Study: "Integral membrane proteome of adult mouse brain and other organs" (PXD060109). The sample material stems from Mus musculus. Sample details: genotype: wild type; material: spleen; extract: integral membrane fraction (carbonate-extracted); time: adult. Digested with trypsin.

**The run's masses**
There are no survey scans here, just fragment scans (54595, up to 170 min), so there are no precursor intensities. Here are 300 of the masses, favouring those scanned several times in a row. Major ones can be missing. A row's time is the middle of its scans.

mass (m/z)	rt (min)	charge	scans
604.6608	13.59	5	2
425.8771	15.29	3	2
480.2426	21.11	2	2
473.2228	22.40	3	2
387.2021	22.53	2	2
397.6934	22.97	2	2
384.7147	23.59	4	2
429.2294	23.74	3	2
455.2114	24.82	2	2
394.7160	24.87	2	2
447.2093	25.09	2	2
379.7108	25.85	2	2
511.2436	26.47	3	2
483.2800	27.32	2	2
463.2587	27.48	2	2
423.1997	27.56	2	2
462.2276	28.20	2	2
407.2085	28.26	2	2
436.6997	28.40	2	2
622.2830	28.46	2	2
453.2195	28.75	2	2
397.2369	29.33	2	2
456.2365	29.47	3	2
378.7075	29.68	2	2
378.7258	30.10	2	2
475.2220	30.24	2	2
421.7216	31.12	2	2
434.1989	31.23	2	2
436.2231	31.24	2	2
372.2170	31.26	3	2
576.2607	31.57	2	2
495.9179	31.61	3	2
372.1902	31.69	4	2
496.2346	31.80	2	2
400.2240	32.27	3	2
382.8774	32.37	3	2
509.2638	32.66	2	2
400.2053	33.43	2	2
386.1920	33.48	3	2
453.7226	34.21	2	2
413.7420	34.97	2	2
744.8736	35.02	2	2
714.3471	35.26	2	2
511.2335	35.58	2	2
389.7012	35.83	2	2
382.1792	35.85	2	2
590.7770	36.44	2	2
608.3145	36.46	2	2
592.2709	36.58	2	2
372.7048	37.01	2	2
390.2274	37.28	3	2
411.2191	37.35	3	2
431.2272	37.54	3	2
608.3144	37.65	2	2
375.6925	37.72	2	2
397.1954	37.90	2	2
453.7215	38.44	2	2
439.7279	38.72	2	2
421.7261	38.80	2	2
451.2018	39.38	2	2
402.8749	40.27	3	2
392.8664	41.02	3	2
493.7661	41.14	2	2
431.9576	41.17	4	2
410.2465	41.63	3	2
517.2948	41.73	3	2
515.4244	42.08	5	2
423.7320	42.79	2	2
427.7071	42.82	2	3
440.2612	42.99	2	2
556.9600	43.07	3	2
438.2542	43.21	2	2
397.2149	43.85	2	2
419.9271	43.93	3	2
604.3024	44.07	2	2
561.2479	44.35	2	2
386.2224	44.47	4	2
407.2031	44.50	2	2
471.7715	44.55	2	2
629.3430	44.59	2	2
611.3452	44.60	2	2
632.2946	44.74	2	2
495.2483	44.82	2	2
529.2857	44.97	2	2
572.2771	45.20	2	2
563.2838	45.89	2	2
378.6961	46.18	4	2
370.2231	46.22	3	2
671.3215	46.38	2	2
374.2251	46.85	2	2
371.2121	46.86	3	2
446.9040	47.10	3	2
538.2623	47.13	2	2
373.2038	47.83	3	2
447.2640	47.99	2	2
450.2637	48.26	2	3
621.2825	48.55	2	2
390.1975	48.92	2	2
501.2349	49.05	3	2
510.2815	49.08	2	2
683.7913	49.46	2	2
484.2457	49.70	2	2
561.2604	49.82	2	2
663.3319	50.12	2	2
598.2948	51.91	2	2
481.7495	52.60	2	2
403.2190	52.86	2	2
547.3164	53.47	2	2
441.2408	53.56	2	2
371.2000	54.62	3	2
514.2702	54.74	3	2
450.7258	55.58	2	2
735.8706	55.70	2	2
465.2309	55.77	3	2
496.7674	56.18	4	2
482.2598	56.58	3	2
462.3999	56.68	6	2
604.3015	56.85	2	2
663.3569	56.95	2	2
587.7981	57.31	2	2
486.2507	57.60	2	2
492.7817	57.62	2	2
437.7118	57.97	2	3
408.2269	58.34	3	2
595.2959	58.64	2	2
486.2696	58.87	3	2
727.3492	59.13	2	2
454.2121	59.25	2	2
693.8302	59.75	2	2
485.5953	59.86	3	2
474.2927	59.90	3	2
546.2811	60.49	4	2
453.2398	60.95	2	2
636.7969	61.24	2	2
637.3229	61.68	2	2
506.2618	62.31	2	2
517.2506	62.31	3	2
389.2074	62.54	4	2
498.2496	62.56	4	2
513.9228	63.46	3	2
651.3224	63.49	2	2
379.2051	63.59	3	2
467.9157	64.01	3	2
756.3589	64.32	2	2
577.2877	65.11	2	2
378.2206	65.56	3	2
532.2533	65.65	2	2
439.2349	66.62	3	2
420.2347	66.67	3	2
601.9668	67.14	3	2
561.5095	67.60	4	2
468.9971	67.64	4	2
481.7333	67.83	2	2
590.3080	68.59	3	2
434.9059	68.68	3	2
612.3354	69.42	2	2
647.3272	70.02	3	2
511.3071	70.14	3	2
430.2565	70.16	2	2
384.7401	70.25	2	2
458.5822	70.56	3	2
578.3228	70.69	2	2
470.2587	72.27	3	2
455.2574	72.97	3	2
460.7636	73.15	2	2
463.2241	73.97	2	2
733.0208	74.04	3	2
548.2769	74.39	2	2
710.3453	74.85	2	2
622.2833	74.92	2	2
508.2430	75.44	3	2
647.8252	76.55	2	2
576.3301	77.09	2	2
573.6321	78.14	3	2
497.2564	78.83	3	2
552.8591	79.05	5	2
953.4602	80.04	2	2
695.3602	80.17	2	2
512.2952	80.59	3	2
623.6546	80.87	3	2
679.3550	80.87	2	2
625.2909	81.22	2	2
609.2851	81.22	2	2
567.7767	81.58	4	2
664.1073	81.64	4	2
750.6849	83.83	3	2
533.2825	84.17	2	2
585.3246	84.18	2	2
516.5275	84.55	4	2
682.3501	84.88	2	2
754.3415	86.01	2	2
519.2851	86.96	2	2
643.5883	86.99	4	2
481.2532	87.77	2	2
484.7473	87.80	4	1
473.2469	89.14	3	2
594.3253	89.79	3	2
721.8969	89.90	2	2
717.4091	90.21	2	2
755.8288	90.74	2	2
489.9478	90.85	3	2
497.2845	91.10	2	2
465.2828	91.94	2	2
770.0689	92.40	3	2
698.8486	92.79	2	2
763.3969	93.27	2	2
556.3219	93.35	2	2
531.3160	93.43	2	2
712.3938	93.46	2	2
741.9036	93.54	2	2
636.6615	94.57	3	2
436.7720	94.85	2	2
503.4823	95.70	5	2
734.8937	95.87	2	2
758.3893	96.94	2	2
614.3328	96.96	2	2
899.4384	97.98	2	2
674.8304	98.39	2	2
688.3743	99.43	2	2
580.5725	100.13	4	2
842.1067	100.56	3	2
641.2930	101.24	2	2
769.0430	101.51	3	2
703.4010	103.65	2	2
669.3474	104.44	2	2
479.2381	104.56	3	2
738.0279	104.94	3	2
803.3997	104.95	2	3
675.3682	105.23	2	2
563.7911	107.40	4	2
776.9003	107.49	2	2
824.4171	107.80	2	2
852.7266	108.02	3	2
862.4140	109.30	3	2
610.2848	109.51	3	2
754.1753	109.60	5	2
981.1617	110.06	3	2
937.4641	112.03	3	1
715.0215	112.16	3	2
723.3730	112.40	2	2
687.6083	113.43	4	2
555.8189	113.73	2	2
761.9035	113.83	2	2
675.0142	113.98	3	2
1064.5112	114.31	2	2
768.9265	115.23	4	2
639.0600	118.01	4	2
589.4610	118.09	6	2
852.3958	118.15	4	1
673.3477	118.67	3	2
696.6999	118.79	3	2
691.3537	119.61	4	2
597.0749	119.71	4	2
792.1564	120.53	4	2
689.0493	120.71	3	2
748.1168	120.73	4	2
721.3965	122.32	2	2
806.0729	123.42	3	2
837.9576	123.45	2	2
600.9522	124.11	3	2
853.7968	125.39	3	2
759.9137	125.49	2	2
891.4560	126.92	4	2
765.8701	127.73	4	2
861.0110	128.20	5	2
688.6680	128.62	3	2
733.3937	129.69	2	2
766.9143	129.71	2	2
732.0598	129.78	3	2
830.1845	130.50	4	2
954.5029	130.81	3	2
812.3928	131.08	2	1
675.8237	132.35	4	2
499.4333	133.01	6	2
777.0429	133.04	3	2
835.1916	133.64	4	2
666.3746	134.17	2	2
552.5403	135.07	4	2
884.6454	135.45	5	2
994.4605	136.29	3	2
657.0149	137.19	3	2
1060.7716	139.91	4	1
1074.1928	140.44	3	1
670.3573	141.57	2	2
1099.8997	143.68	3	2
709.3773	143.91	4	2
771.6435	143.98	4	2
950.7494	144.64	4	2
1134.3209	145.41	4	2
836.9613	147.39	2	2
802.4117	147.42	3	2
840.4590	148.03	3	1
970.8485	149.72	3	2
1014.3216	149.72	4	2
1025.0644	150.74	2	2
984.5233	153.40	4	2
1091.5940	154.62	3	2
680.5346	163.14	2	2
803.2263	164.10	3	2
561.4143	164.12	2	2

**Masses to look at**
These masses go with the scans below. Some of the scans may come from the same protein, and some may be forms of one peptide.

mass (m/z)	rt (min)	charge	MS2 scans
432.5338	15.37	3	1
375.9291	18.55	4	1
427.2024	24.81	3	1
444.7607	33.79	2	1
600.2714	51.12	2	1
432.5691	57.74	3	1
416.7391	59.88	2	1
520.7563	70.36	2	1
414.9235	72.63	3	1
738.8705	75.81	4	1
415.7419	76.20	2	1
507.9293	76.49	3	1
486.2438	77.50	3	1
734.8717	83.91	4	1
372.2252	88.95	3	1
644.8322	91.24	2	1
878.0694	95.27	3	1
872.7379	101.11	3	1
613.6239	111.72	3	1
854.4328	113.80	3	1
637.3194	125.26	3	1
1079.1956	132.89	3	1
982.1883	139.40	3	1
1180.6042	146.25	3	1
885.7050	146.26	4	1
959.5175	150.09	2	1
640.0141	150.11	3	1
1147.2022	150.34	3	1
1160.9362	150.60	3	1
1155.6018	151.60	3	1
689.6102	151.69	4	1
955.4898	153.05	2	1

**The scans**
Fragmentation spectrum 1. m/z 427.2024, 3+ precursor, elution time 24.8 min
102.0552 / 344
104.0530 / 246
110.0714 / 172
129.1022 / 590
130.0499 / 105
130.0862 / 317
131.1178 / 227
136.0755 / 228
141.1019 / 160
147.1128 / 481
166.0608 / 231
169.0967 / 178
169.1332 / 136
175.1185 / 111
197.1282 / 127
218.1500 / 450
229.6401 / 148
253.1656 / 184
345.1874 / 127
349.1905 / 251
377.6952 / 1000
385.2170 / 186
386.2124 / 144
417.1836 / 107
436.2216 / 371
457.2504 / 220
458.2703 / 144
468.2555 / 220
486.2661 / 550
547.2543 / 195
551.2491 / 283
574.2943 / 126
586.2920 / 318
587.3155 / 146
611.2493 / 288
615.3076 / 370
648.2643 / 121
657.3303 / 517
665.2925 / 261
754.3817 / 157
Candidate sequences:
- LRDTENDSMAK 99%
From: Formin-like protein 1 (Fmnl1, Q9JL26)
Fragment annotation: y1 147.1128 | y2 218.1500 | y3 349.1905 | y4 436.2216 | y5 551.2491 | y6 665.2925 | b3 385.2170 | b4 486.2661 | b5 615.3076 | y1-H2O 129.1022 | y1-NH3 130.0862 | y6-NH3 648.2643 | b2-NH3 253.1656 | b4-H2O 468.2555 | a4 458.2703 | a5 587.3155 | E immonium 102.0552 | M immonium 104.0530
Likely also present: VPAEAPNR, charge 2, m/z 427.23; its peaks: y1 175.1185 | b2 197.1282 | y3 386.2124 | y4 457.2504 | y5 586.2920 | y6 657.3303 | y7 754.3817

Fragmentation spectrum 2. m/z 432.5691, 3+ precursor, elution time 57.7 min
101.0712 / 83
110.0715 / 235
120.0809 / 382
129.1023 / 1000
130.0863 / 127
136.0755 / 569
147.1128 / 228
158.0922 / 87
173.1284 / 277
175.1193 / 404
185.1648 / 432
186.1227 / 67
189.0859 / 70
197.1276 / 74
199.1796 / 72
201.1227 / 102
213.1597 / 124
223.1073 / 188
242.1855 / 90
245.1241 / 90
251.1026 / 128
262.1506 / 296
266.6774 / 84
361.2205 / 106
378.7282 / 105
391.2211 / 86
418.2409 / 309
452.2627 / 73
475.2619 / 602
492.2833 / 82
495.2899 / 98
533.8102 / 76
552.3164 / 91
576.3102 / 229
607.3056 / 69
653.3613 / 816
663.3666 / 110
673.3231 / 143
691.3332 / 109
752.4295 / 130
Candidate sequences:
- LKSYLDTGGVSR 99%
From: Formin-like protein 1 (Fmnl1, Q9JL26)
Fragment annotation: y1 175.1193 | y2 262.1506 | y3 361.2205 | y4 418.2409 | y5 475.2619 | y6 576.3102 | y7 691.3332 | b2 242.1855 | b4 492.2833 | y1-NH3 158.0922 | y2-NH3 245.1241 | y7-H2O 673.3231 | Y immonium 136.0755

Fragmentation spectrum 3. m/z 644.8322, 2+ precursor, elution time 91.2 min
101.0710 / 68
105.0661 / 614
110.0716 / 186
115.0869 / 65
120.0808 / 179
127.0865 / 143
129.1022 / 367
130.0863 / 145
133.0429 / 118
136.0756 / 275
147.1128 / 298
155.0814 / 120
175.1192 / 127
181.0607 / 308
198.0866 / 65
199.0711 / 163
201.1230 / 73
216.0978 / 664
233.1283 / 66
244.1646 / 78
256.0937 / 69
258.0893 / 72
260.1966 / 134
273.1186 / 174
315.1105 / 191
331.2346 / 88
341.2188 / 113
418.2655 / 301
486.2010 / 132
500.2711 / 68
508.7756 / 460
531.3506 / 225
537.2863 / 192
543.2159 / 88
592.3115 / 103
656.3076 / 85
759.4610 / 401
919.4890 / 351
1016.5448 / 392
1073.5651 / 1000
Candidate sequences:
- SQGPC(cam)LDISALK 99%
From: Formin-like protein 1 (Fmnl1, Q9JL26)
Fragment annotation: y1 147.1128 | y2 260.1966 | y3 331.2346 | y4 418.2655 | y5 531.3506 | y7 759.4610 | y8 919.4890 | y9 1016.5448 | y9²⁺ 508.7756 | y10 1073.5651 | y10²⁺ 537.2863 | b2 216.0978 | b3 273.1186 | y1-H2O 129.1022 | y1-NH3 130.0863 | y11-H2O²⁺ 592.3115 | b2-H2O 198.0866 | b2-NH3 199.0711 | b3-NH3 256.0937 | int. GP-CO 127.0865 | int. GP 155.0814 | int. IS 201.1230 | int. PC(cam) 258.0893 | int. GPC(cam) 315.1105 | int. PC(cam)LD 486.2010 | Q immonium 101.0710 | C(cam) immonium 133.0429

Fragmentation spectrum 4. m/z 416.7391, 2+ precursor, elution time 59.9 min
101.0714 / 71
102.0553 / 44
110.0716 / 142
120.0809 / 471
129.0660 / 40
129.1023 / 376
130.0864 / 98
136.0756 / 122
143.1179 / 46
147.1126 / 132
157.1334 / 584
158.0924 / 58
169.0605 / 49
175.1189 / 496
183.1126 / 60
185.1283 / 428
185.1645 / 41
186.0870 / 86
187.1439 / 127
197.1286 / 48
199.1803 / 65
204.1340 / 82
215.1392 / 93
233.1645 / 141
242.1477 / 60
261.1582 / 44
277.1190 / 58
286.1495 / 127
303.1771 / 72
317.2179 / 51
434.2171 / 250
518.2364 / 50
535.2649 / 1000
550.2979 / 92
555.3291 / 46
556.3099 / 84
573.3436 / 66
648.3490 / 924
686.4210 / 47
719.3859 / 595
Candidate sequences:
- LAITMQR 99%
From: Immunity-related GTPase family M protein 3 (Igtp, Q9DCE9) (or a close relative)
Fragment annotation: y1 175.1189 | y2 303.1771 | y3 434.2171 | y4 535.2649 | y5 648.3490 | y6 719.3859 | b2 185.1283 | y1-NH3 158.0924 | y2-NH3 286.1495 | y4-NH3 518.2364 | a2 157.1334 | int. IT-CO 187.1439 | int. IT-H2O 197.1286 | int. IT 215.1392 | Q immonium 101.0714

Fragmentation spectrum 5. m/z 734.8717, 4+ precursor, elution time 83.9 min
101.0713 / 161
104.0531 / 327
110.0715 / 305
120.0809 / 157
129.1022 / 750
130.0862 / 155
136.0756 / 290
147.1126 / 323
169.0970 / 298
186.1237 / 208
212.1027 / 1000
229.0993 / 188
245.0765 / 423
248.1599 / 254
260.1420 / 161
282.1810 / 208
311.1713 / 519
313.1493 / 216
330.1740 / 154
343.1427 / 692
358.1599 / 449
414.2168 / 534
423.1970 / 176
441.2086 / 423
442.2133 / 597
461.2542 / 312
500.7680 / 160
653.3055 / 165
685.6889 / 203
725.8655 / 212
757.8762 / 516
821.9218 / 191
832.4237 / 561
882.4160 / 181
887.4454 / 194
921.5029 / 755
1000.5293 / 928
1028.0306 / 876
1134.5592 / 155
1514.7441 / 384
Candidate sequences:
- MPNVPNTQPAIMKPTEEHPAYTQITK 90%
From: Secretory carrier-associated membrane protein 1 (Scamp1, Q8K021)
Fragment annotation: y1 147.1126 | y2 248.1599 | y8 921.5029 | y8²⁺ 461.2542 | y13 1514.7441 | y13²⁺ 757.8762 | y14²⁺ 821.9218 | y15²⁺ 887.4454 | y18²⁺ 1028.0306 | y18³⁺ 685.6889 | y22³⁺ 832.4237 | b2 229.0993 | b3 343.1427 | b4 442.2133 | b6 653.3055 | b8 882.4160 | y1-H2O 129.1022 | y1-NH3 130.0862 | a4 414.2168 | int. PA 169.0970 | int. PN 212.1027 | int. MK 260.1420 | int. PAI 282.1810 | int. PNV 311.1713 | int. PNT 313.1493 | int. PNTQ 441.2086 | Q immonium 101.0713 | M immonium 104.0531 | H immonium 110.0715 | Y immonium 136.0756

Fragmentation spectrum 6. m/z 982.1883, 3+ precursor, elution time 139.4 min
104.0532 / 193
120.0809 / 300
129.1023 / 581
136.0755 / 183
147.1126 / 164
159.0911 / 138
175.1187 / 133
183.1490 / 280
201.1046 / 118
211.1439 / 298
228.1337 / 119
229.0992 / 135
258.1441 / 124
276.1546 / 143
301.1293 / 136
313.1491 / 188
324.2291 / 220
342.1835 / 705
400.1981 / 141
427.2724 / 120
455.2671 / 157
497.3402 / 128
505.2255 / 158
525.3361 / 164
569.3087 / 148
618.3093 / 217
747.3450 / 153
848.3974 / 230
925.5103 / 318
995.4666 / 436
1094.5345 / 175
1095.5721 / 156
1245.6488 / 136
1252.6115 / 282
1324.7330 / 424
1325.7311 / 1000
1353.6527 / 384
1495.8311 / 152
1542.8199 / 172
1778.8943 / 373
Candidate sequences:
- MPLLNWVALKPSQITGTVFTELNDEK 99%
From: Formin-like protein 1 (Fmnl1, Q9JL26)
Fragment annotation: y1 147.1126 | y2 276.1546 | y4 505.2255 | y5 618.3093 | y6 747.3450 | y7 848.3974 | y8 995.4666 | y9 1094.5345 | y11 1252.6115 | y12 1353.6527 | y16 1778.8943 | y20²⁺ 1095.5721 | y22²⁺ 1245.6488 | b2 229.0992 | b3 342.1835 | b4 455.2671 | b5 569.3087 | y1-H2O 129.1023 | y2-H2O 258.1441 | a2 201.1046 | a4 427.2724 | int. PL-CO 183.1490 | int. PL 211.1439 | int. LN 228.1337 | int. NW 301.1293 | int. PSQ 313.1491 | int. PLL 324.2291 | int. NWV 400.1981 | M immonium 104.0532 | F immonium 120.0809 | W immonium 159.0911

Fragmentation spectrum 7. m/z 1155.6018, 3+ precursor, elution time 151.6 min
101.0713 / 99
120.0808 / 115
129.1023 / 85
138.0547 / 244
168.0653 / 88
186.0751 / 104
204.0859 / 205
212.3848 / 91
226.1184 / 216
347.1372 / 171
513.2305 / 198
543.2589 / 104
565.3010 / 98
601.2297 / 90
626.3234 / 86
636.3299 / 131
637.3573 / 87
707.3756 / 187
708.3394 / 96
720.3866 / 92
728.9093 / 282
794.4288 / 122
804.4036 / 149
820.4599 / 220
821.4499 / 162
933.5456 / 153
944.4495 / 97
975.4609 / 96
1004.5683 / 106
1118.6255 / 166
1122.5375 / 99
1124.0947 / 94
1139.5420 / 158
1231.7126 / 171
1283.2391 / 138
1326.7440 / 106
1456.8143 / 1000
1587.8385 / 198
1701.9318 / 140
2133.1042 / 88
Candidate sequences:
- MNTLTFLGNFPDTAQLLMPQLNAIIAASMSIK 90%
From: Formin-like protein 1 (Fmnl1, Q9JL26)
Fragment annotation: y5 565.3010 | y6 636.3299 | y7 707.3756 | y8 820.4599 | y9 933.5456 | y10 1004.5683 | y11 1118.6255 | y12 1231.7126 | y14 1456.8143 | y14²⁺ 728.9093 | y15 1587.8385 | y15²⁺ 794.4288 | b3 347.1372 | b6 708.3394 | b10 1139.5420 | y1-H2O 129.1023 | y14-NH3²⁺ 720.3866 | b5-H2O 543.2589 | b7-NH3 804.4036 | b9-NH3 975.4609 | b10-NH3 1122.5375 | int. PQ 226.1184 | int. PDTAQ 513.2305 | Q immonium 101.0713 | F immonium 120.0808

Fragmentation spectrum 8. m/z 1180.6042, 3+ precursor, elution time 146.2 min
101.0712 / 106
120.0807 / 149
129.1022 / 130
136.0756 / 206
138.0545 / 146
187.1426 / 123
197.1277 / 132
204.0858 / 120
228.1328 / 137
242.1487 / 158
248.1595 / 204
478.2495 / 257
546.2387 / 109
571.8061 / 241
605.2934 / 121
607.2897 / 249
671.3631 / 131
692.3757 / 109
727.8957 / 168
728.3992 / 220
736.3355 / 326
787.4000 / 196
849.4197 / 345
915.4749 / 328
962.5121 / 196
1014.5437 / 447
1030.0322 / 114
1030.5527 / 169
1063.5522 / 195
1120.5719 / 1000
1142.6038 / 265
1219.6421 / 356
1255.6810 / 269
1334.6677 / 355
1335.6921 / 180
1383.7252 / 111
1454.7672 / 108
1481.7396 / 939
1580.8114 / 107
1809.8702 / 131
Candidate sequences:
- LTESDKLQVQIQAYLDNVFDVGTLLEETETK 99%
From: Formin-like protein 1 (Fmnl1, Q9JL26)
Fragment annotation: y2 248.1595 | y4 478.2495 | y5 607.2897 | y6 736.3355 | y7 849.4197 | y8 962.5121 | y9 1063.5522 | y10 1120.5719 | y11 1219.6421 | y12 1334.6677 | y13 1481.7396 | y14 1580.8114 | y16 1809.8702 | b5 546.2387 | b8 915.4749 | b9 1014.5437 | b10 1142.6038 | b10²⁺ 571.8061 | b11 1255.6810 | b12²⁺ 692.3757 | b13 1454.7672 | b13²⁺ 727.8957 | b18²⁺ 1030.0322 | y1-H2O 129.1022 | b2-H2O 197.1277 | a2 187.1426 | int. QV 228.1328 | int. LQ 242.1487 | Q immonium 101.0712 | F immonium 120.0807 | Y immonium 136.0756 | b13²⁺ M+1 728.3992

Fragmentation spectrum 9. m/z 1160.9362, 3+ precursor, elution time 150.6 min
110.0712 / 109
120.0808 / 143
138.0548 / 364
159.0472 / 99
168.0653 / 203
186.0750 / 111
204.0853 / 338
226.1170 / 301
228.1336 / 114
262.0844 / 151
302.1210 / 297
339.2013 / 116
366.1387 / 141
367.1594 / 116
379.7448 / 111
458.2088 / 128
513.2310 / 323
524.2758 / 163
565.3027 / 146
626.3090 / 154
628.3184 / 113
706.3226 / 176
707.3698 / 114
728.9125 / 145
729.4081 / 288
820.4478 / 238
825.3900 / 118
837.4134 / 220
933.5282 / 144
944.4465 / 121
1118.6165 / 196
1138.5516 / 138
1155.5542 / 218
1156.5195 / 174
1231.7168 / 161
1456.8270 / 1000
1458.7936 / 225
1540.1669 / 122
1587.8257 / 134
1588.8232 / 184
Against scan 7, the neutral mass is about 16.00 Da heavier. Recurring here: scan 7's y5, y7, y8, y9, y11, y12, y14 and y14²⁺. Moved by the same mass: scan 7's b10 to 1155.5542.
Candidate sequences:
- M(ox)NTLTFLGNFPDTAQLLMPQLNAIIAASMSIK 90%
From: Formin-like protein 1 (Fmnl1, Q9JL26)
Fragment annotation: y5 565.3027 | y7 707.3698 | y8 820.4478 | y9 933.5282 | y11 1118.6165 | y12 1231.7168 | y14 1456.8270 | y14²⁺ 728.9125 | b2 262.0844 | b7 837.4134 | b10 1155.5542 | b4-H2O 458.2088 | b6-H2O 706.3226 | int. PQ 226.1170 | int. LN 228.1336 | int. PQL 339.2013 | int. PDTAQ 513.2310 | int. PDTAQL 626.3090 | F immonium 120.0808

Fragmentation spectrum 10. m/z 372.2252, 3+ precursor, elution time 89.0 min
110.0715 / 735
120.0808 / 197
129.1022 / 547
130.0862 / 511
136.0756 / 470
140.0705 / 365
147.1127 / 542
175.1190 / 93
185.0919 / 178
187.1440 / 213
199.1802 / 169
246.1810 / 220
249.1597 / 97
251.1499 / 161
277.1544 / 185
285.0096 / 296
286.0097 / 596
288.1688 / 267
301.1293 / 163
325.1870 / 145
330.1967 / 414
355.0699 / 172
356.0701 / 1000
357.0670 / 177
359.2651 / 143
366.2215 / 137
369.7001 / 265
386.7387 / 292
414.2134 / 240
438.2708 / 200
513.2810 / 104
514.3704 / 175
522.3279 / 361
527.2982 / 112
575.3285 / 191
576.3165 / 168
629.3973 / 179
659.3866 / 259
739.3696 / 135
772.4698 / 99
Candidate sequences:
- QTLLHYLVK 99%
From: Formin-like protein 1 (Fmnl1, Q9JL26)
Fragment annotation: y1 147.1127 | y2 246.1810 | y3 359.2651 | y4 522.3279 | y5 659.3866 | y5²⁺ 330.1967 | y6 772.4698 | y6²⁺ 386.7387 | y1-H2O 129.1022 | y1-NH3 130.0862 | b3-H2O 325.1870 | b4-H2O 438.2708 | b5-H2O 575.3285 | b5-NH3 576.3165 | b5-H2O²⁺ 288.1688 | b6-NH3 739.3696 | b6-H2O²⁺ 369.7001 | precursor-H2O³⁺ 366.2215 | int. YL-CO 249.1597 | int. LH 251.1499 | int. YL 277.1544 | int. HY 301.1293 | int. LHY 414.2134 | int. HYLV 513.2810 | int. LLHY 527.2982 | H immonium 110.0715 | Y immonium 136.0756

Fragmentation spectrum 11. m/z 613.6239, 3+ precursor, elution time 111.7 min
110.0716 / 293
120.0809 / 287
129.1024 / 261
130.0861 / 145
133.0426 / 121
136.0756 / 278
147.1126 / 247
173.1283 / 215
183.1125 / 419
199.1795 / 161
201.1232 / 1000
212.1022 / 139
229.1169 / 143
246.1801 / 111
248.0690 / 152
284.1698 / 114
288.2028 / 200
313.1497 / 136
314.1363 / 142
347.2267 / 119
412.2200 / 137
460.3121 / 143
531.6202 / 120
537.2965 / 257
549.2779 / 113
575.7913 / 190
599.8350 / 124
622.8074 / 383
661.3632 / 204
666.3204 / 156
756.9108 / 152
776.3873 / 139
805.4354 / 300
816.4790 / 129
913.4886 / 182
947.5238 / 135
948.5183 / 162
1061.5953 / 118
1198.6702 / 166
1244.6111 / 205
Candidate sequences:
- ISC(cam)FSPSFHDFPELR 75%
- other 25%
From: Immunity-related GTPase family M protein 3 (Igtp, Q9DCE9), if the peptide is right
Fragment annotation: y2 288.2028 | y5 661.3632 | y6 776.3873 | y10 1244.6111 | y10²⁺ 622.8074 | y11²⁺ 666.3204 | b2 201.1232 | b2-H2O 183.1125 | a2 173.1283 | int. SC(cam) 248.0690 | H immonium 110.0716 | F immonium 120.0809 | C(cam) immonium 133.0426

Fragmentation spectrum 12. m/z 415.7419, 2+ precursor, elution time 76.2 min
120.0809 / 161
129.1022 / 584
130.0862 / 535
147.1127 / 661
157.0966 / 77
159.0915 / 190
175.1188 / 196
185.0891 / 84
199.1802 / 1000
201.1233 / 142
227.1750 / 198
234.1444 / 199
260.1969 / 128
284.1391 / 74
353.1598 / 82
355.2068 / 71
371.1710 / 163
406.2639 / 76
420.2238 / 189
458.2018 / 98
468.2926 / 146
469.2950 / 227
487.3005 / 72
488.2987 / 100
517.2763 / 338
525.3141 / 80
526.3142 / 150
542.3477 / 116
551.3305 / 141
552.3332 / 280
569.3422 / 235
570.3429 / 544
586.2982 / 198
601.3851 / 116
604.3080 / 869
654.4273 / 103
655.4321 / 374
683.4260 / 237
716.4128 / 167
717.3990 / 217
Candidate sequences:
- LISPWSK 99%
From: Immunity-related GTPase family M protein 3 (Igtp, Q9DCE9)
Fragment annotation: y1 147.1127 | y2 234.1444 | y3 420.2238 | y4 517.2763 | y5 604.3080 | y6 717.3990 | b2 227.1750 | y1-H2O 129.1022 | y1-NH3 130.0862 | y5-H2O 586.2982 | a2 199.1802 | int. IS 201.1233 | int. PW 284.1391 | int. SPW-H2O 353.1598 | int. SPW 371.1710 | int. SPWS 458.2018 | W immonium 159.0915

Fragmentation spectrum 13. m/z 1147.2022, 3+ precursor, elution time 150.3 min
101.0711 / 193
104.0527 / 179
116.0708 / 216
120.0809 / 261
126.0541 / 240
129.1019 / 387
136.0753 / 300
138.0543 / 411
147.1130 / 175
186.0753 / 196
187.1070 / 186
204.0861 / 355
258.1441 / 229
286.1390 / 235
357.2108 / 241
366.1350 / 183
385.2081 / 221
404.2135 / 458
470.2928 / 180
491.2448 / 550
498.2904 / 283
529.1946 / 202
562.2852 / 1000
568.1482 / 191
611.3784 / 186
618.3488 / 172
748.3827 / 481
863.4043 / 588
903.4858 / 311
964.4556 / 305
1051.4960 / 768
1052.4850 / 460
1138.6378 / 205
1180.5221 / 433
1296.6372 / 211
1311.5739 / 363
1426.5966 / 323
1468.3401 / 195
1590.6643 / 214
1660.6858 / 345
Candidate sequences:
- GLDVLLEYLAFAQC(cam)SVAYDMESTDSVASGAEK 99%
From: Formin-like protein 1 (Fmnl1, Q9JL26)
Fragment annotation: y1 147.1130 | y4 404.2135 | y5 491.2448 | y6 562.2852 | y8 748.3827 | y9 863.4043 | y10 964.4556 | y11 1051.4960 | y12 1180.5221 | y13 1311.5739 | y14 1426.5966 | y16 1660.6858 | b3 286.1390 | b4 385.2081 | b5 498.2904 | b6 611.3784 | b8 903.4858 | y1-H2O 129.1019 | a3 258.1441 | a4 357.2108 | int. SV 187.1070 | Q immonium 101.0711 | M immonium 104.0527 | F immonium 120.0809 | Y immonium 136.0753

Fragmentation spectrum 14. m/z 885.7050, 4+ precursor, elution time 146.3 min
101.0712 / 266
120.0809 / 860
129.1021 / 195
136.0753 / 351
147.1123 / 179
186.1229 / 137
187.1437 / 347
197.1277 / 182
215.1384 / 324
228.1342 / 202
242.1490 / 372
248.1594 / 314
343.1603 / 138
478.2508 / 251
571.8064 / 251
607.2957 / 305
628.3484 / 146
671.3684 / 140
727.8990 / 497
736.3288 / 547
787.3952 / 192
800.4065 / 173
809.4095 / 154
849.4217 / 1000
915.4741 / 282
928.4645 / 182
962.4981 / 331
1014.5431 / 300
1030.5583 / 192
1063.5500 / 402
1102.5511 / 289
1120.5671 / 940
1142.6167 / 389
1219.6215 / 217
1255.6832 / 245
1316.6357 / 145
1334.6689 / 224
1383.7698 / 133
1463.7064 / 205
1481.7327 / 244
Same neutral mass as scan 8, in a different charge state and at about the same time. Recurring here: scan 8's y6, y7, y8, y9, y10, y11, y12 and y13.
Candidate sequences:
- LTESDKLQVQIQAYLDNVFDVGTLLEETETK 99%
From: Formin-like protein 1 (Fmnl1, Q9JL26)
Fragment annotation: y1 147.1123 | y2 248.1594 | y4 478.2508 | y5 607.2957 | y6 736.3288 | y7 849.4217 | y8 962.4981 | y9 1063.5500 | y10 1120.5671 | y11 1219.6215 | y12 1334.6689 | y13 1481.7327 | b2 215.1384 | b8 915.4741 | b9 1014.5431 | b10 1142.6167 | b10²⁺ 571.8064 | b11 1255.6832 | b11²⁺ 628.3484 | b12 1383.7698 | b13²⁺ 727.8990 | y1-H2O 129.1021 | y10-H2O 1102.5511 | y12-H2O 1316.6357 | y13-H2O 1463.7064 | b2-H2O 197.1277 | b14-H2O²⁺ 800.4065 | a2 187.1437 | int. QV 228.1342 | int. LQ 242.1490 | int. LDN 343.1603 | Q immonium 101.0712 | F immonium 120.0809 | Y immonium 136.0753

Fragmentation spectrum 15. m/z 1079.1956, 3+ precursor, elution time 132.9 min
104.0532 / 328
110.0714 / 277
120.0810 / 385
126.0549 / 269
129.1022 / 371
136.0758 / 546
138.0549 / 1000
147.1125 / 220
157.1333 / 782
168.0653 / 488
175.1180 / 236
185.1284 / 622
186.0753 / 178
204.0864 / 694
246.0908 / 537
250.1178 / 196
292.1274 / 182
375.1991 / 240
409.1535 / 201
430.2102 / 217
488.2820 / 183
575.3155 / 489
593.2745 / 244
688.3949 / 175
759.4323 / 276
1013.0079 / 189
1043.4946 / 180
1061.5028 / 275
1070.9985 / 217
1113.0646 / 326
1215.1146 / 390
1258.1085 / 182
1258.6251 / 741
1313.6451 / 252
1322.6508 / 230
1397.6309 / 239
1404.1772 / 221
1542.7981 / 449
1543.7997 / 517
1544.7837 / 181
Candidate sequences:
- AIMNYQSGFSLVMNHPAC(cam)VNEIALSLNNK 90%
From: Formin-like protein 1 (Fmnl1, Q9JL26)
Fragment annotation: y1 147.1125 | y3 375.1991 | y4 488.2820 | y5 575.3155 | y6 688.3949 | y7 759.4323 | y14 1542.7981 | y23²⁺ 1258.1085 | b2 185.1284 | b4 430.2102 | b5 593.2745 | y1-H2O 129.1022 | y24-NH3²⁺ 1313.6451 | a2 157.1333 | int. MN 246.0908 | int. YQ 292.1274 | int. MNY 409.1535 | M immonium 104.0532 | H immonium 110.0714 | F immonium 120.0810 | Y immonium 136.0758 | y14 M+1 1543.7997

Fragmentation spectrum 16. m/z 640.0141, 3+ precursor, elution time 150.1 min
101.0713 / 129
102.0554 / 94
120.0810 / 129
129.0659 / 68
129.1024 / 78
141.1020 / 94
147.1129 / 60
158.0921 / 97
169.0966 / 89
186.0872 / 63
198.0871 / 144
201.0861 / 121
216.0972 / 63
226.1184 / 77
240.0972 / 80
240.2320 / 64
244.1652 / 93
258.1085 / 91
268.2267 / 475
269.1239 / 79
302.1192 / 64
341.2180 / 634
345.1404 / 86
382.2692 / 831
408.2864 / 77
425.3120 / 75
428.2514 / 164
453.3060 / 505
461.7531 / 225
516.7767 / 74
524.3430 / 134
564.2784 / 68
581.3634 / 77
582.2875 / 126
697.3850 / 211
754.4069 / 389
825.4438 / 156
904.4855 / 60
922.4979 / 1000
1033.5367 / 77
Candidate sequences:
- (myr)-GNAAGSAEQPAGPTASPPK 90%
From: Formin-like protein 1 (Fmnl1, Q9JL26)
Fragment annotation: y1 147.1129 | y2 244.1652 | y3 341.2180 | y4 428.2514 | y7 697.3850 | y8 754.4069 | y9 825.4438 | y10 922.4979 | y10²⁺ 461.7531 | b1 268.2267 | b2 382.2692 | b3 453.3060 | b4 524.3430 | b5 581.3634 | y1-H2O 129.1024 | y10-H2O 904.4855 | y11-NH3 1033.5367 | y11-H2O²⁺ 516.7767 | a1 240.2320 | a3 425.3120 | int. AG 129.0659 | int. PA-CO 141.1020 | int. NA-CO 158.0921 | int. PA 169.0966 | int. NA 186.0872 | int. AGS-H2O 198.0871 | int. AE 201.0861 | int. AGS 216.0972 | int. QP 226.1184 | int. EQ-H2O 240.0972 | int. EQ 258.1085 | int. GSAE 345.1404 | Q immonium 101.0713 | E immonium 102.0554

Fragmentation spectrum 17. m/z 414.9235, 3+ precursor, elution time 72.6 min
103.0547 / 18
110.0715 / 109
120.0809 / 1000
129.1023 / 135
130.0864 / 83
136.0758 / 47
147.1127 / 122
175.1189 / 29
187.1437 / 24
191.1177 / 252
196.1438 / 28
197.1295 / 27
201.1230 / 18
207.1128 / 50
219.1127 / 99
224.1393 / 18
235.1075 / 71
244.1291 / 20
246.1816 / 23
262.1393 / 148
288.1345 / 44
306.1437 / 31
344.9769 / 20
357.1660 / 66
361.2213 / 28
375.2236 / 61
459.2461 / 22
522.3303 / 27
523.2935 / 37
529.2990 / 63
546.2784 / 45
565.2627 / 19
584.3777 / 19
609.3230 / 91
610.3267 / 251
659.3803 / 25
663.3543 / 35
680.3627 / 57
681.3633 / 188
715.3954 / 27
Relative to scan 10, the neutral mass is about 128.09 Da heavier. The peaks in common include scan 10's y1, y2 and y4.
Candidate sequences:
- KQTLLHYLVK 90%
From: Formin-like protein 1 (Fmnl1, Q9JL26)
Fragment annotation: y1 147.1127 | y2 246.1816 | y4 522.3303 | b5 584.3777 | b6²⁺ 361.2213 | y1-H2O 129.1023 | y1-NH3 130.0864 | b2-H2O²⁺ 120.0809 | H immonium 110.0715 | Y immonium 136.0758

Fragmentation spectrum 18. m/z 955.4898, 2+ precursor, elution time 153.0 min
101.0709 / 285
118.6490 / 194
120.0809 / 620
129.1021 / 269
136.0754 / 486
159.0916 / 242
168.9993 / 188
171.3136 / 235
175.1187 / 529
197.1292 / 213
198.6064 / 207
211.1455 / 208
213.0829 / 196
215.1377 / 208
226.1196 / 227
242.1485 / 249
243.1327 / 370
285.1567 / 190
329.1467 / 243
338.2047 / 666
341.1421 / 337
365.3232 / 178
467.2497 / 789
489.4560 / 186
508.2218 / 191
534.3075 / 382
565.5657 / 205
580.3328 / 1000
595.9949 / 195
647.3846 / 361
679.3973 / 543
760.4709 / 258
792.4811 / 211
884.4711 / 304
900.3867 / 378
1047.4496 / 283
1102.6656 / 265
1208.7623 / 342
Candidate sequences:
- (pyro)-QILEIVLAFGNYMNSSK 90%
From: Formin-like protein 1 (Fmnl1, Q9JL26)
Fragment annotation: y8 900.3867 | y9 1047.4496 | b3 338.2047 | b4 467.2497 | b5 580.3328 | b6 679.3973 | b7 792.4811 | y1-H2O 129.1021 | a2 197.1292 | int. LE-CO 215.1377 | int. LE 243.1327 | Q immonium 101.0709 | F immonium 120.0809 | Y immonium 136.0754
Likely also present: LQPQDWTSLEGPLQGLQTLLLM(ox)VLR, charge 3, m/z 955.86; its peaks: y1 175.1187 | b2 242.1485 | y4 534.3075 | y5 647.3846 | y6 760.4709 | y9 1102.6656

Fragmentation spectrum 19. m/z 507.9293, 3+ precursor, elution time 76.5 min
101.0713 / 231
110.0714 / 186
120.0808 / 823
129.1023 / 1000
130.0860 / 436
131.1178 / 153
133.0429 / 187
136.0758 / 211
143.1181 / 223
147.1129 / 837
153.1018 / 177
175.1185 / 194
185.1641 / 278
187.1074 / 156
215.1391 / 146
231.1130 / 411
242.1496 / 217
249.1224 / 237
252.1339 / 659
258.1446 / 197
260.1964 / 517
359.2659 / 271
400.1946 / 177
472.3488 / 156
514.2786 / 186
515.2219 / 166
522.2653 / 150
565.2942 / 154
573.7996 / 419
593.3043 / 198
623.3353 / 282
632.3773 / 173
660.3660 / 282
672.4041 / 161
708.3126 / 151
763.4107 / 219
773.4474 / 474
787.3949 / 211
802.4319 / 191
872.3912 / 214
Candidate sequences:
- EFVRQDDC(cam)LVLK 99%
From: Formin-like protein 1 (Fmnl1, Q9JL26)
Fragment annotation: y1 147.1129 | y2 260.1964 | y3 359.2659 | y4 472.3488 | y5 632.3773 | y9²⁺ 573.7996 | y10²⁺ 623.3353 | y1-H2O 129.1023 | y1-NH3 130.0860 | y9-NH3²⁺ 565.2942 | b4-H2O 514.2786 | b7-H2O 872.3912 | a2 249.1224 | int. RQD 400.1946 | int. RQDD 515.2219 | Q immonium 101.0713 | F immonium 120.0808 | C(cam) immonium 133.0429

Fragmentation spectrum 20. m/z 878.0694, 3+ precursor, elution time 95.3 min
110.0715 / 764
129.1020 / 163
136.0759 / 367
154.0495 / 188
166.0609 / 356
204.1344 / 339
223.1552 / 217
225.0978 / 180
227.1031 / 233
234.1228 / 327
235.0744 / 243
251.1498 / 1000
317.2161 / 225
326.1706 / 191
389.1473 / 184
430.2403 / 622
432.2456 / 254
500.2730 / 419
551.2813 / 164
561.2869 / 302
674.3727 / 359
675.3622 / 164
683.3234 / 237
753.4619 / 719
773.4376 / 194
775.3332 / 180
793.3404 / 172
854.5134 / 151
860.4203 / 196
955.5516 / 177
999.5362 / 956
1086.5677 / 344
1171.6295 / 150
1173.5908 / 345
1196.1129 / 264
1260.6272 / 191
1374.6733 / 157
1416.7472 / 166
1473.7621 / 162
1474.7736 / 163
Candidate sequences:
- SM(ox)TAGESLYSSQNSSSPEVIEDIGK 99%
From: Immunity-related GTPase family M protein 3 (Igtp, Q9DCE9)
Fragment annotation: y2 204.1344 | y3 317.2161 | y4 432.2456 | y5 561.2869 | y6 674.3727 | y7 773.4376 | y9 999.5362 | y9²⁺ 500.2730 | y10 1086.5677 | y11 1173.5908 | y12 1260.6272 | y13 1374.6733 | b2 235.0744 | b8 793.3404 | y1-H2O 129.1020 | b4-H2O 389.1473 | b8-H2O 775.3332 | int. PE 227.1031 | int. PEV 326.1706 | int. PEVIED 683.3234 | Y immonium 136.0759
Likely also present: LHSAVLGQSHSPPVAADHTEGPFSETTPLLPGTR, charge 4, m/z 877.45; its peaks: b2 251.1498 | y4 430.2403 | y7 753.4619 | y8 854.5134 | y9 955.5516 | y11 1171.6295

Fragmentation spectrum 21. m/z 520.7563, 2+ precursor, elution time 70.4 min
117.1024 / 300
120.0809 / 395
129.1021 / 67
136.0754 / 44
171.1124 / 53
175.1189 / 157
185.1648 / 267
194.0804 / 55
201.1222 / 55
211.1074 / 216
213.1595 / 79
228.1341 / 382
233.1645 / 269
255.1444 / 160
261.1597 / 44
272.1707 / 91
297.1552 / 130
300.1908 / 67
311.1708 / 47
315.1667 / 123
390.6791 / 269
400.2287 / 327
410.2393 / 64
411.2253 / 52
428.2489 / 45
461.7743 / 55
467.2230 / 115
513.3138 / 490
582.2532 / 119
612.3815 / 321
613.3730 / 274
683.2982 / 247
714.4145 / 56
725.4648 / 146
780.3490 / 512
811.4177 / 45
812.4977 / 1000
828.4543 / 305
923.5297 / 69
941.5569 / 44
Candidate sequences:
- FLPTDYER 99%
From: Formin-like protein 1 (Fmnl1, Q9JL26)
Fragment annotation: y1 175.1189 | y3 467.2230 | y4 582.2532 | y5 683.2982 | y6 780.3490 | y6²⁺ 390.6791 | b2 261.1597 | a2 233.1645 | F immonium 120.0809 | Y immonium 136.0754
Likely also present: VQSLVLGAPR, charge 2, m/z 520.32; its peaks: b2 228.1341 | y2 272.1707 | b3 315.1667 | y4 400.2287 | b4 428.2489 | y5 513.3138 | y6 612.3815 | y7 725.4648 | y8 812.4977

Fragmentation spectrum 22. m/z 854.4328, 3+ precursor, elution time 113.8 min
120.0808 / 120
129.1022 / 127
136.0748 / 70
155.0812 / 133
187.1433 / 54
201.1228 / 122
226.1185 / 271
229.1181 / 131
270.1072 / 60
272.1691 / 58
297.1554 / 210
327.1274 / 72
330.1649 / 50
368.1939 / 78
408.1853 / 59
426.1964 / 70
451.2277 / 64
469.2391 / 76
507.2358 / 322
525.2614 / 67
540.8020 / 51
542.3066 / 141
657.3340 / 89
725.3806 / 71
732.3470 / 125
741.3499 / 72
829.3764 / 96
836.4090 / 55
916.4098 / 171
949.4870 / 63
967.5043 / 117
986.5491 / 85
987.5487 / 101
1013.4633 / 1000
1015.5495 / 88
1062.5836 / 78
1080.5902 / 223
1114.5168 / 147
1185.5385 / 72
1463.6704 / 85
Candidate sequences:
- GPGDVVSIEILPGAAATPSGDDAQAPR 99%
From: Formin-like protein 1 (Fmnl1, Q9JL26)
Fragment annotation: y2 272.1691 | y5 542.3066 | y6 657.3340 | y8 829.3764 | y9 916.4098 | y10 1013.4633 | y10²⁺ 507.2358 | y11 1114.5168 | y12 1185.5385 | y16²⁺ 741.3499 | b2 155.0812 | b4 327.1274 | b5 426.1964 | b6 525.2614 | b8 725.3806 | b10 967.5043 | b11 1080.5902 | y16-H2O 1463.6704 | y16-H2O²⁺ 732.3470 | b5-H2O 408.1853 | b9-H2O 836.4090 | b10-H2O 949.4870 | b11-H2O 1062.5836 | int. SI 201.1228 | int. PGA 226.1185 | int. PGD 270.1072 | int. QAP 297.1554 | int. SIE 330.1649 | int. AQAP 368.1939 | int. PGAAAT 469.2391

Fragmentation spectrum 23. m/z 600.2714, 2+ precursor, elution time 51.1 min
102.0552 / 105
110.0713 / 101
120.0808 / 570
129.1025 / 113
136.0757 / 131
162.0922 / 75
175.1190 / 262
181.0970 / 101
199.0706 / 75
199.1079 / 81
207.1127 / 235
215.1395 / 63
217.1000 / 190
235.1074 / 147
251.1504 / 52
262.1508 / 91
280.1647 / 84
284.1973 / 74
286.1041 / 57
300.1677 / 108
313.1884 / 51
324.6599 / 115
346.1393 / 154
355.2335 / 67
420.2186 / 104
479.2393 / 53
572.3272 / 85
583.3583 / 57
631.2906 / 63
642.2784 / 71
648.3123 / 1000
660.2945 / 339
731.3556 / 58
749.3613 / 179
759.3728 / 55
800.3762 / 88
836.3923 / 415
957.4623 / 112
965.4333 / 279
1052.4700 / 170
Candidate sequences:
- FSESTPMGTSR 99%
From: Formin-like protein 1 (Fmnl1, Q9JL26)
Fragment annotation: y1 175.1190 | y2 262.1508 | y4 420.2186 | y6 648.3123 | y6²⁺ 324.6599 | y7 749.3613 | y8 836.3923 | y9 965.4333 | y10 1052.4700 | b2 235.1074 | y6-NH3 631.2906 | y7-H2O 731.3556 | b2-H2O 217.1000 | b3-H2O 346.1393 | a2 207.1127 | int. TP-H2O 181.0970 | int. TP 199.1079 | E immonium 102.0552 | F immonium 120.0808

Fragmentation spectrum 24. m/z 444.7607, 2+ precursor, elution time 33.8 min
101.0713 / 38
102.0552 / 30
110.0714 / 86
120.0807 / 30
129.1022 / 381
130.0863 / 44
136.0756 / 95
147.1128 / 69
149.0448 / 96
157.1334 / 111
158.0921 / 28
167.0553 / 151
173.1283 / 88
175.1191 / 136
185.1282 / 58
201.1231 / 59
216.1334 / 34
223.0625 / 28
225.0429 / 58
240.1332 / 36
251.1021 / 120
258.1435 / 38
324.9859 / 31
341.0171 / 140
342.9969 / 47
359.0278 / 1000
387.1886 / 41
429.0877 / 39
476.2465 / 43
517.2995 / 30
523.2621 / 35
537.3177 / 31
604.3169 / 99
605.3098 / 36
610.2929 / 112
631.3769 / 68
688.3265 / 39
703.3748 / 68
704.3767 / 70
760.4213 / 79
Candidate sequences:
- KELETLR 90%
From: Formin-like protein 1 (Fmnl1, Q9JL26) (or a close relative)
Fragment annotation: y1 175.1191 | y5 631.3769 | y6 760.4213 | b2 258.1435 | y1-NH3 158.0921 | b2-H2O 240.1332 | E immonium 102.0552

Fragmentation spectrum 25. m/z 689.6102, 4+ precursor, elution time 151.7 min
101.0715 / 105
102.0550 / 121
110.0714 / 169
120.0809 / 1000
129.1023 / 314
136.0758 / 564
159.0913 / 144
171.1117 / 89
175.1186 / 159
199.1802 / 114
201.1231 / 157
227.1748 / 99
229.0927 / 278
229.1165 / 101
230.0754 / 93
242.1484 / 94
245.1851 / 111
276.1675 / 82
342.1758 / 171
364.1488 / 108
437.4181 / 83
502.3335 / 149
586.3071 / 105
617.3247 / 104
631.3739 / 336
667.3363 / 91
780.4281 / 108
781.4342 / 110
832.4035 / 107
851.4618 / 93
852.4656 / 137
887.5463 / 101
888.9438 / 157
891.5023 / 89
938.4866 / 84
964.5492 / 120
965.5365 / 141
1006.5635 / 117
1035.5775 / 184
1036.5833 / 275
Candidate sequences:
- IC(cam)QAIETYDLQTLSLDFLELLTR 90%
From: Formin-like protein 1 (Fmnl1, Q9JL26)
Fragment annotation: y1 175.1186 | y2 276.1675 | y4 502.3335 | y5 631.3739 | y8 1006.5635 | b5 586.3071 | Q immonium 101.0715 | E immonium 102.0550 | F immonium 120.0809 | Y immonium 136.0758

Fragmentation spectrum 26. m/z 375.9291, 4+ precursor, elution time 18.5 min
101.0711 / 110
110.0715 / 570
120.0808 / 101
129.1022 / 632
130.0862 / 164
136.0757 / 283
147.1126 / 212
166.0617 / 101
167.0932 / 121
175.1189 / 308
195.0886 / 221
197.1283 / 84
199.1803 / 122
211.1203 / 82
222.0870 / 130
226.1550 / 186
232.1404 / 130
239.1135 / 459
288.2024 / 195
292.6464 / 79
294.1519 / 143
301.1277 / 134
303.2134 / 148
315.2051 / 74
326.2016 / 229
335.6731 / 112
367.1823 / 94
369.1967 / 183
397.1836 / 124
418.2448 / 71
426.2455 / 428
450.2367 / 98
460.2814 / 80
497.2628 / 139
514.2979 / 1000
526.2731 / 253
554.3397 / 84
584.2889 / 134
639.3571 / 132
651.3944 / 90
Candidate sequences:
- EREM(ox)QNLSQHGR 90%
From: Secretory carrier-associated membrane protein 1 (Scamp1, Q8K021)
Fragment annotation: y1 175.1189 | y2 232.1404 | y3 369.1967 | y4 497.2628 | y5 584.2889 | y5²⁺ 292.6464 | b3-H2O 397.1836 | Q immonium 101.0711 | H immonium 110.0715

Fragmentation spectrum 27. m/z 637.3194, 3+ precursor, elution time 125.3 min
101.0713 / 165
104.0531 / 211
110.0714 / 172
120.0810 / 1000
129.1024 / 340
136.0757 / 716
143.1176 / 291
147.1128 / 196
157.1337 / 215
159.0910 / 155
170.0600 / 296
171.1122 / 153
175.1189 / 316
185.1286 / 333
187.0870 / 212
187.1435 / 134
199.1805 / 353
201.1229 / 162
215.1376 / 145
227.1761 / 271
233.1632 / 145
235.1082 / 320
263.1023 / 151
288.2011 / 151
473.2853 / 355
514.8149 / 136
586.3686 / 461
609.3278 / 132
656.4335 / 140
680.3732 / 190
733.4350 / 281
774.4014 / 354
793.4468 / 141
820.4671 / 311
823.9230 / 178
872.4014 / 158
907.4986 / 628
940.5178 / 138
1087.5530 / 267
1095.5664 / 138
Candidate sequences:
- IAVTGDSGNGMSSFINALR 99%
From: Immunity-related GTPase family M protein 3 (Igtp, Q9DCE9) (or a close relative)
Fragment annotation: y1 175.1189 | y2 288.2011 | y4 473.2853 | y5 586.3686 | y6 733.4350 | y7 820.4671 | y8 907.4986 | y10 1095.5664 | b2 185.1286 | b10 872.4014 | a2 157.1337 | int. AV-CO 143.1176 | int. AV 171.1122 | int. VT 201.1229 | int. SF 235.1082 | M immonium 104.0531 | F immonium 120.0810

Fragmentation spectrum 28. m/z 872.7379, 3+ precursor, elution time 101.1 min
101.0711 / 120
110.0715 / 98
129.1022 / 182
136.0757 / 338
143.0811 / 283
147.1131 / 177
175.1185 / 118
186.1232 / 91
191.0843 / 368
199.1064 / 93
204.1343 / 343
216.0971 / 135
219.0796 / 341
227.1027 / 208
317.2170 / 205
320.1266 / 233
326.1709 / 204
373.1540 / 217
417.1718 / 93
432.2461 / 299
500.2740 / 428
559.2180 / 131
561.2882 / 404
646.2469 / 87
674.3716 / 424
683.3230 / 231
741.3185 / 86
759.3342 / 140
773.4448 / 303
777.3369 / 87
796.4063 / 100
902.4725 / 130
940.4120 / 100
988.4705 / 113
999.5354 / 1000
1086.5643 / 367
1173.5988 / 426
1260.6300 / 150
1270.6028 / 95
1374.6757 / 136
Against scan 20, the neutral mass is about 15.99 Da lighter. Recurring here: that scan's y6, y7, y9, y9²⁺, y10, y11, y12 and y13. Moved by the same mass: scan 20's b2 to 219.0796, b8 to 777.3369.
Candidate sequences:
- SMTAGESLYSSQNSSSPEVIEDIGK 99%
From: Immunity-related GTPase family M protein 3 (Igtp, Q9DCE9)
Fragment annotation: y1 147.1131 | y2 204.1343 | y3 317.2170 | y4 432.2461 | y5 561.2882 | y6 674.3716 | y7 773.4448 | y8 902.4725 | y9 999.5354 | y9²⁺ 500.2740 | y10 1086.5643 | y11 1173.5988 | y12 1260.6300 | y13 1374.6757 | b2 219.0796 | b3 320.1266 | b8 777.3369 | b9 940.4120 | y1-H2O 129.1022 | y2-H2O 186.1232 | b4-H2O 373.1540 | b6-H2O 559.2180 | b7-H2O 646.2469 | b8-H2O 759.3342 | a2 191.0843 | int. PE-CO 199.1064 | int. SQ 216.0971 | int. PE 227.1027 | int. PEV 326.1709 | int. SSQN 417.1718 | int. PEVIED 683.3230 | Q immonium 101.0711 | Y immonium 136.0757

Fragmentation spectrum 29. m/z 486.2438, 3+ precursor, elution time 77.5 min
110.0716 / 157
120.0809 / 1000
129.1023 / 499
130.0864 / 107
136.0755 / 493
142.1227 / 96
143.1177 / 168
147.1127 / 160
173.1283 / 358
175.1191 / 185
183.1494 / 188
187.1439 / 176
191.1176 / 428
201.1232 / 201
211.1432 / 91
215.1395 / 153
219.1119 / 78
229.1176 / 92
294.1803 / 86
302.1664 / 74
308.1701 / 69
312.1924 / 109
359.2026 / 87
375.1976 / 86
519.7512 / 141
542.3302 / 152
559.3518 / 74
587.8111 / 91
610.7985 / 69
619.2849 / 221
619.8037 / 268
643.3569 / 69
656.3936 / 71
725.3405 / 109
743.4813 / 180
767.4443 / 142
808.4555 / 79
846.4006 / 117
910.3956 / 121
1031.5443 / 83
Candidate sequences:
- AFSLKEDQM(ox)LMK 55%
- AFSLKEDQMLM(ox)K 35%
Positional isomers that this scan does not fully resolve.
From: Immunity-related GTPase family M protein 3 (Igtp, Q9DCE9)
Fragment annotation, taking the likeliest candidate: y1 147.1127 | y7 910.3956 | y8²⁺ 519.7512 | y10²⁺ 619.8037 | b2 219.1119 | y1-H2O 129.1023 | y1-NH3 130.0864 | y7-CH4SO 846.4006 | y10-CH4SO²⁺ 587.8111 | y10-H2O²⁺ 610.7985 | a2 191.1176 | F immonium 120.0809

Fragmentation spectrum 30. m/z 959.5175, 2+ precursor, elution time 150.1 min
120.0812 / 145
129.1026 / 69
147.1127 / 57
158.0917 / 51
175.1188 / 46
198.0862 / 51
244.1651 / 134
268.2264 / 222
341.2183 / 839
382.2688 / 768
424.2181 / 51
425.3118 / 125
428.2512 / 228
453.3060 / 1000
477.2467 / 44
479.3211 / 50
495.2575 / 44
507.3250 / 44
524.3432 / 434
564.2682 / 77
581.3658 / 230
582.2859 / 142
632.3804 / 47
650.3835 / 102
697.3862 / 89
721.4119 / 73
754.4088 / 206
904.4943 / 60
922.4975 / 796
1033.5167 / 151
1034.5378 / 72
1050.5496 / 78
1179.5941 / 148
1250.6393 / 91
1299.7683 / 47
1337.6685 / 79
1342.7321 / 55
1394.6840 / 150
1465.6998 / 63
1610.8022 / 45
Same neutral mass as scan 16, at another charge and at about the same time. The peaks in common include that scan's b5, y1, y2, y3, y4, y7, y8 and y10.
Candidate sequences:
- (myr)-GNAAGSAEQPAGPTASPPK 90%
From: Formin-like protein 1 (Fmnl1, Q9JL26)
Fragment annotation: y1 147.1127 | y2 244.1651 | y3 341.2183 | y4 428.2512 | y7 697.3862 | y8 754.4088 | y10 922.4975 | y11 1050.5496 | y12 1179.5941 | y13 1250.6393 | y14 1337.6685 | y15 1394.6840 | b1 268.2264 | b2 382.2688 | b3 453.3060 | b4 524.3432 | b5 581.3658 | y1-H2O 129.1026 | y10-H2O 904.4943 | b6-H2O 650.3835 | a3 425.3118 | int. PAGPT 424.2181 | int. PAGPTA 495.2575

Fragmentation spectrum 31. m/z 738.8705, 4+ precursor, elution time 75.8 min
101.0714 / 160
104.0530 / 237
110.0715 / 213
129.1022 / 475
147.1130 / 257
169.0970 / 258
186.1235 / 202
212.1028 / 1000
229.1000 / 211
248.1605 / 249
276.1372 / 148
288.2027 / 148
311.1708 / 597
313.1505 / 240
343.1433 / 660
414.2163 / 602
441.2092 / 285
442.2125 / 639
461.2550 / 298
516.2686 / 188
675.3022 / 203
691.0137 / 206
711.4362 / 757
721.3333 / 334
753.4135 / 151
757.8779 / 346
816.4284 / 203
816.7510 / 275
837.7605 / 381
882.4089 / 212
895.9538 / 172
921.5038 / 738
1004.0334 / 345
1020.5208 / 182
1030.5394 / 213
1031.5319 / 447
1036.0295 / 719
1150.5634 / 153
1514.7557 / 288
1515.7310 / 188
Against scan 5, the neutral mass is about 16.00 Da heavier. The peaks in common include that scan's b4, b8, y1, y2, y8, y8²⁺, y13 and y13²⁺. Moved by the same mass, divided by the ion's charge: scan 5's y18²⁺ to 1036.0295, y18³⁺ to 691.0137, y22³⁺ to 837.7605.
Candidate sequences:
- MPNVPNTQPAIM(ox)KPTEEHPAYTQITK 90%
From: Secretory carrier-associated membrane protein 1 (Scamp1, Q8K021)
Fragment annotation: y1 147.1130 | y2 248.1605 | y6 753.4135 | y8 921.5038 | y8²⁺ 461.2550 | y13 1514.7557 | y13²⁺ 757.8779 | y18²⁺ 1036.0295 | y18³⁺ 691.0137 | y22³⁺ 837.7605 | b2 229.1000 | b3 343.1433 | b4 442.2125 | b8 882.4089 | y1-H2O 129.1022 | y18-CH4SO²⁺ 1004.0334 | a4 414.2163 | int. PA 169.0970 | int. PN 212.1028 | int. M(ox)K 276.1372 | int. PNV 311.1708 | int. PNT 313.1505 | int. PNTQ 441.2092 | Q immonium 101.0714 | M immonium 104.0530 | H immonium 110.0715

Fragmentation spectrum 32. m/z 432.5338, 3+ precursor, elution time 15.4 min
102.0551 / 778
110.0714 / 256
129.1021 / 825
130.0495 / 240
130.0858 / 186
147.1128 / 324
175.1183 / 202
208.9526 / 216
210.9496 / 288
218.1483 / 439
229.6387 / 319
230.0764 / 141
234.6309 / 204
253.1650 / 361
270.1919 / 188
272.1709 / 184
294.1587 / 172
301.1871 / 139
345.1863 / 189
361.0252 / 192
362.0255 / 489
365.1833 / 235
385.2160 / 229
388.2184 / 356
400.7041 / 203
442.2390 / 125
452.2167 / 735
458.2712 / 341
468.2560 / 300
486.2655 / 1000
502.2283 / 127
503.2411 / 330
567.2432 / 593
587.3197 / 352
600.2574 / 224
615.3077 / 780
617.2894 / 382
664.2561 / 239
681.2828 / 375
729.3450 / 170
Relative to scan 1, the neutral mass is about 15.99 Da heavier. The peaks in common include that scan's b3, b4, b5, y1 and y2. Moved by the same mass: that scan's y3 to 365.1833, y4 to 452.2167, y5 to 567.2432, y6 to 681.2828.
Candidate sequences:
- LRDTENDSM(ox)AK 99%
From: Formin-like protein 1 (Fmnl1, Q9JL26)
Fragment annotation: y1 147.1128 | y2 218.1483 | y3 365.1833 | y4 452.2167 | y5 567.2432 | y6 681.2828 | b2 270.1919 | b3 385.2160 | b4 486.2655 | b5 615.3077 | b6 729.3450 | y1-H2O 129.1021 | y1-NH3 130.0858 | y3-CH4SO 301.1871 | y4-CH4SO 388.2184 | y5-CH4SO 503.2411 | y6-CH4SO 617.2894 | y6-NH3 664.2561 | b2-NH3 253.1650 | b4-H2O 468.2560 | b4-H2O²⁺ 234.6309 | a4 458.2712 | int. ND 230.0764 | E immonium 102.0551

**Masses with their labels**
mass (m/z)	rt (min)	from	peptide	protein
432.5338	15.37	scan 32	LRDTENDSM(ox)AK	Fmnl1
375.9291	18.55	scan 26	EREM(ox)QNLSQHGR	Scamp1
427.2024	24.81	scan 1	LRDTENDSMAK	Fmnl1
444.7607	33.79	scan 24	KELETLR	Fmnl1 (or a close relative)
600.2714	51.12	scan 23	FSESTPMGTSR	Fmnl1
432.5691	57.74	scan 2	LKSYLDTGGVSR	Fmnl1
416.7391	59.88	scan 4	LAITMQR	Igtp (or a close relative)
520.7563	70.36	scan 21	FLPTDYER	Fmnl1
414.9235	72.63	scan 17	KQTLLHYLVK	Fmnl1
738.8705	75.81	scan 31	MPNVPNTQPAIM(ox)KPTEEHPAYTQITK	Scamp1
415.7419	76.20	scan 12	LISPWSK	Igtp
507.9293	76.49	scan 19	EFVRQDDC(cam)LVLK	Fmnl1
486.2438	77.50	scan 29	AFSLKEDQM(ox)LMK (site uncertain)	Igtp
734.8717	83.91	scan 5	MPNVPNTQPAIMKPTEEHPAYTQITK	Scamp1
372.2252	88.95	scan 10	QTLLHYLVK	Fmnl1
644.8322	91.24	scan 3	SQGPC(cam)LDISALK	Fmnl1
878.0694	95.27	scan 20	SM(ox)TAGESLYSSQNSSSPEVIEDIGK	Igtp
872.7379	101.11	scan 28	SMTAGESLYSSQNSSSPEVIEDIGK	Igtp
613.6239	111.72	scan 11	ISC(cam)FSPSFHDFPELR (uncertain)	Igtp, if the peptide is right
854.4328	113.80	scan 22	GPGDVVSIEILPGAAATPSGDDAQAPR	Fmnl1
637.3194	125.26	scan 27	IAVTGDSGNGMSSFINALR	Igtp (or a close relative)
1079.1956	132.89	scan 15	AIMNYQSGFSLVMNHPAC(cam)VNEIALSLNNK	Fmnl1
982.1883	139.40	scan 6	MPLLNWVALKPSQITGTVFTELNDEK	Fmnl1
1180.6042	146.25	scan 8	LTESDKLQVQIQAYLDNVFDVGTLLEETETK	Fmnl1
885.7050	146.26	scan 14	LTESDKLQVQIQAYLDNVFDVGTLLEETETK	Fmnl1
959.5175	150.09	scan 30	(myr)-GNAAGSAEQPAGPTASPPK	Fmnl1
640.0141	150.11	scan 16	(myr)-GNAAGSAEQPAGPTASPPK	Fmnl1
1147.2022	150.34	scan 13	GLDVLLEYLAFAQC(cam)SVAYDMESTDSVASGAEK	Fmnl1
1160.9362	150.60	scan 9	M(ox)NTLTFLGNFPDTAQLLMPQLNAIIAASMSIK	Fmnl1
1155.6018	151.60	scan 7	MNTLTFLGNFPDTAQLLMPQLNAIIAASMSIK	Fmnl1
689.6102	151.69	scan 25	IC(cam)QAIETYDLQTLSLDFLELLTR	Fmnl1
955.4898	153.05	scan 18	(pyro)-QILEIVLAFGNYMNSSK	Fmnl1

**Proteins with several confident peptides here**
- Scans 1, 2, 3, 6, 7, 8, 9, 10, 13, 14, 15, 16, 17, 18, 19, 21, 22, 23, 24, 25, 30 and 32: 18 peptides of Formin-like protein 1 (Fmnl1, Q9JL26). These scans cover residues 2-20, 87-98, 146-177, 235-263, 363-393, 414-424, 437-443, 446-456, 493-519, 637-662, 680-691, 727-757, 793-824, 831-847, 871-880 and 927-938 of its 1094 residues. 1 of the peptides could also come from a close relative.
- Scans 4, 12, 20, 27, 28 and 29: 5 peptides of Immunity-related GTPase family M protein 3 (Igtp, Q9DCE9). These scans cover residues 28-59, 87-105, 183-189 and 285-296 of its 423 residues. 2 of the peptides could also come from a close relative. Scan 11 may belong here too.
- Scans 5, 26 and 31: 2 peptides of Secretory carrier-associated membrane protein 1 (Scamp1, Q8K021). These scans cover residues 53-78 and 105-116 of its 338 residues.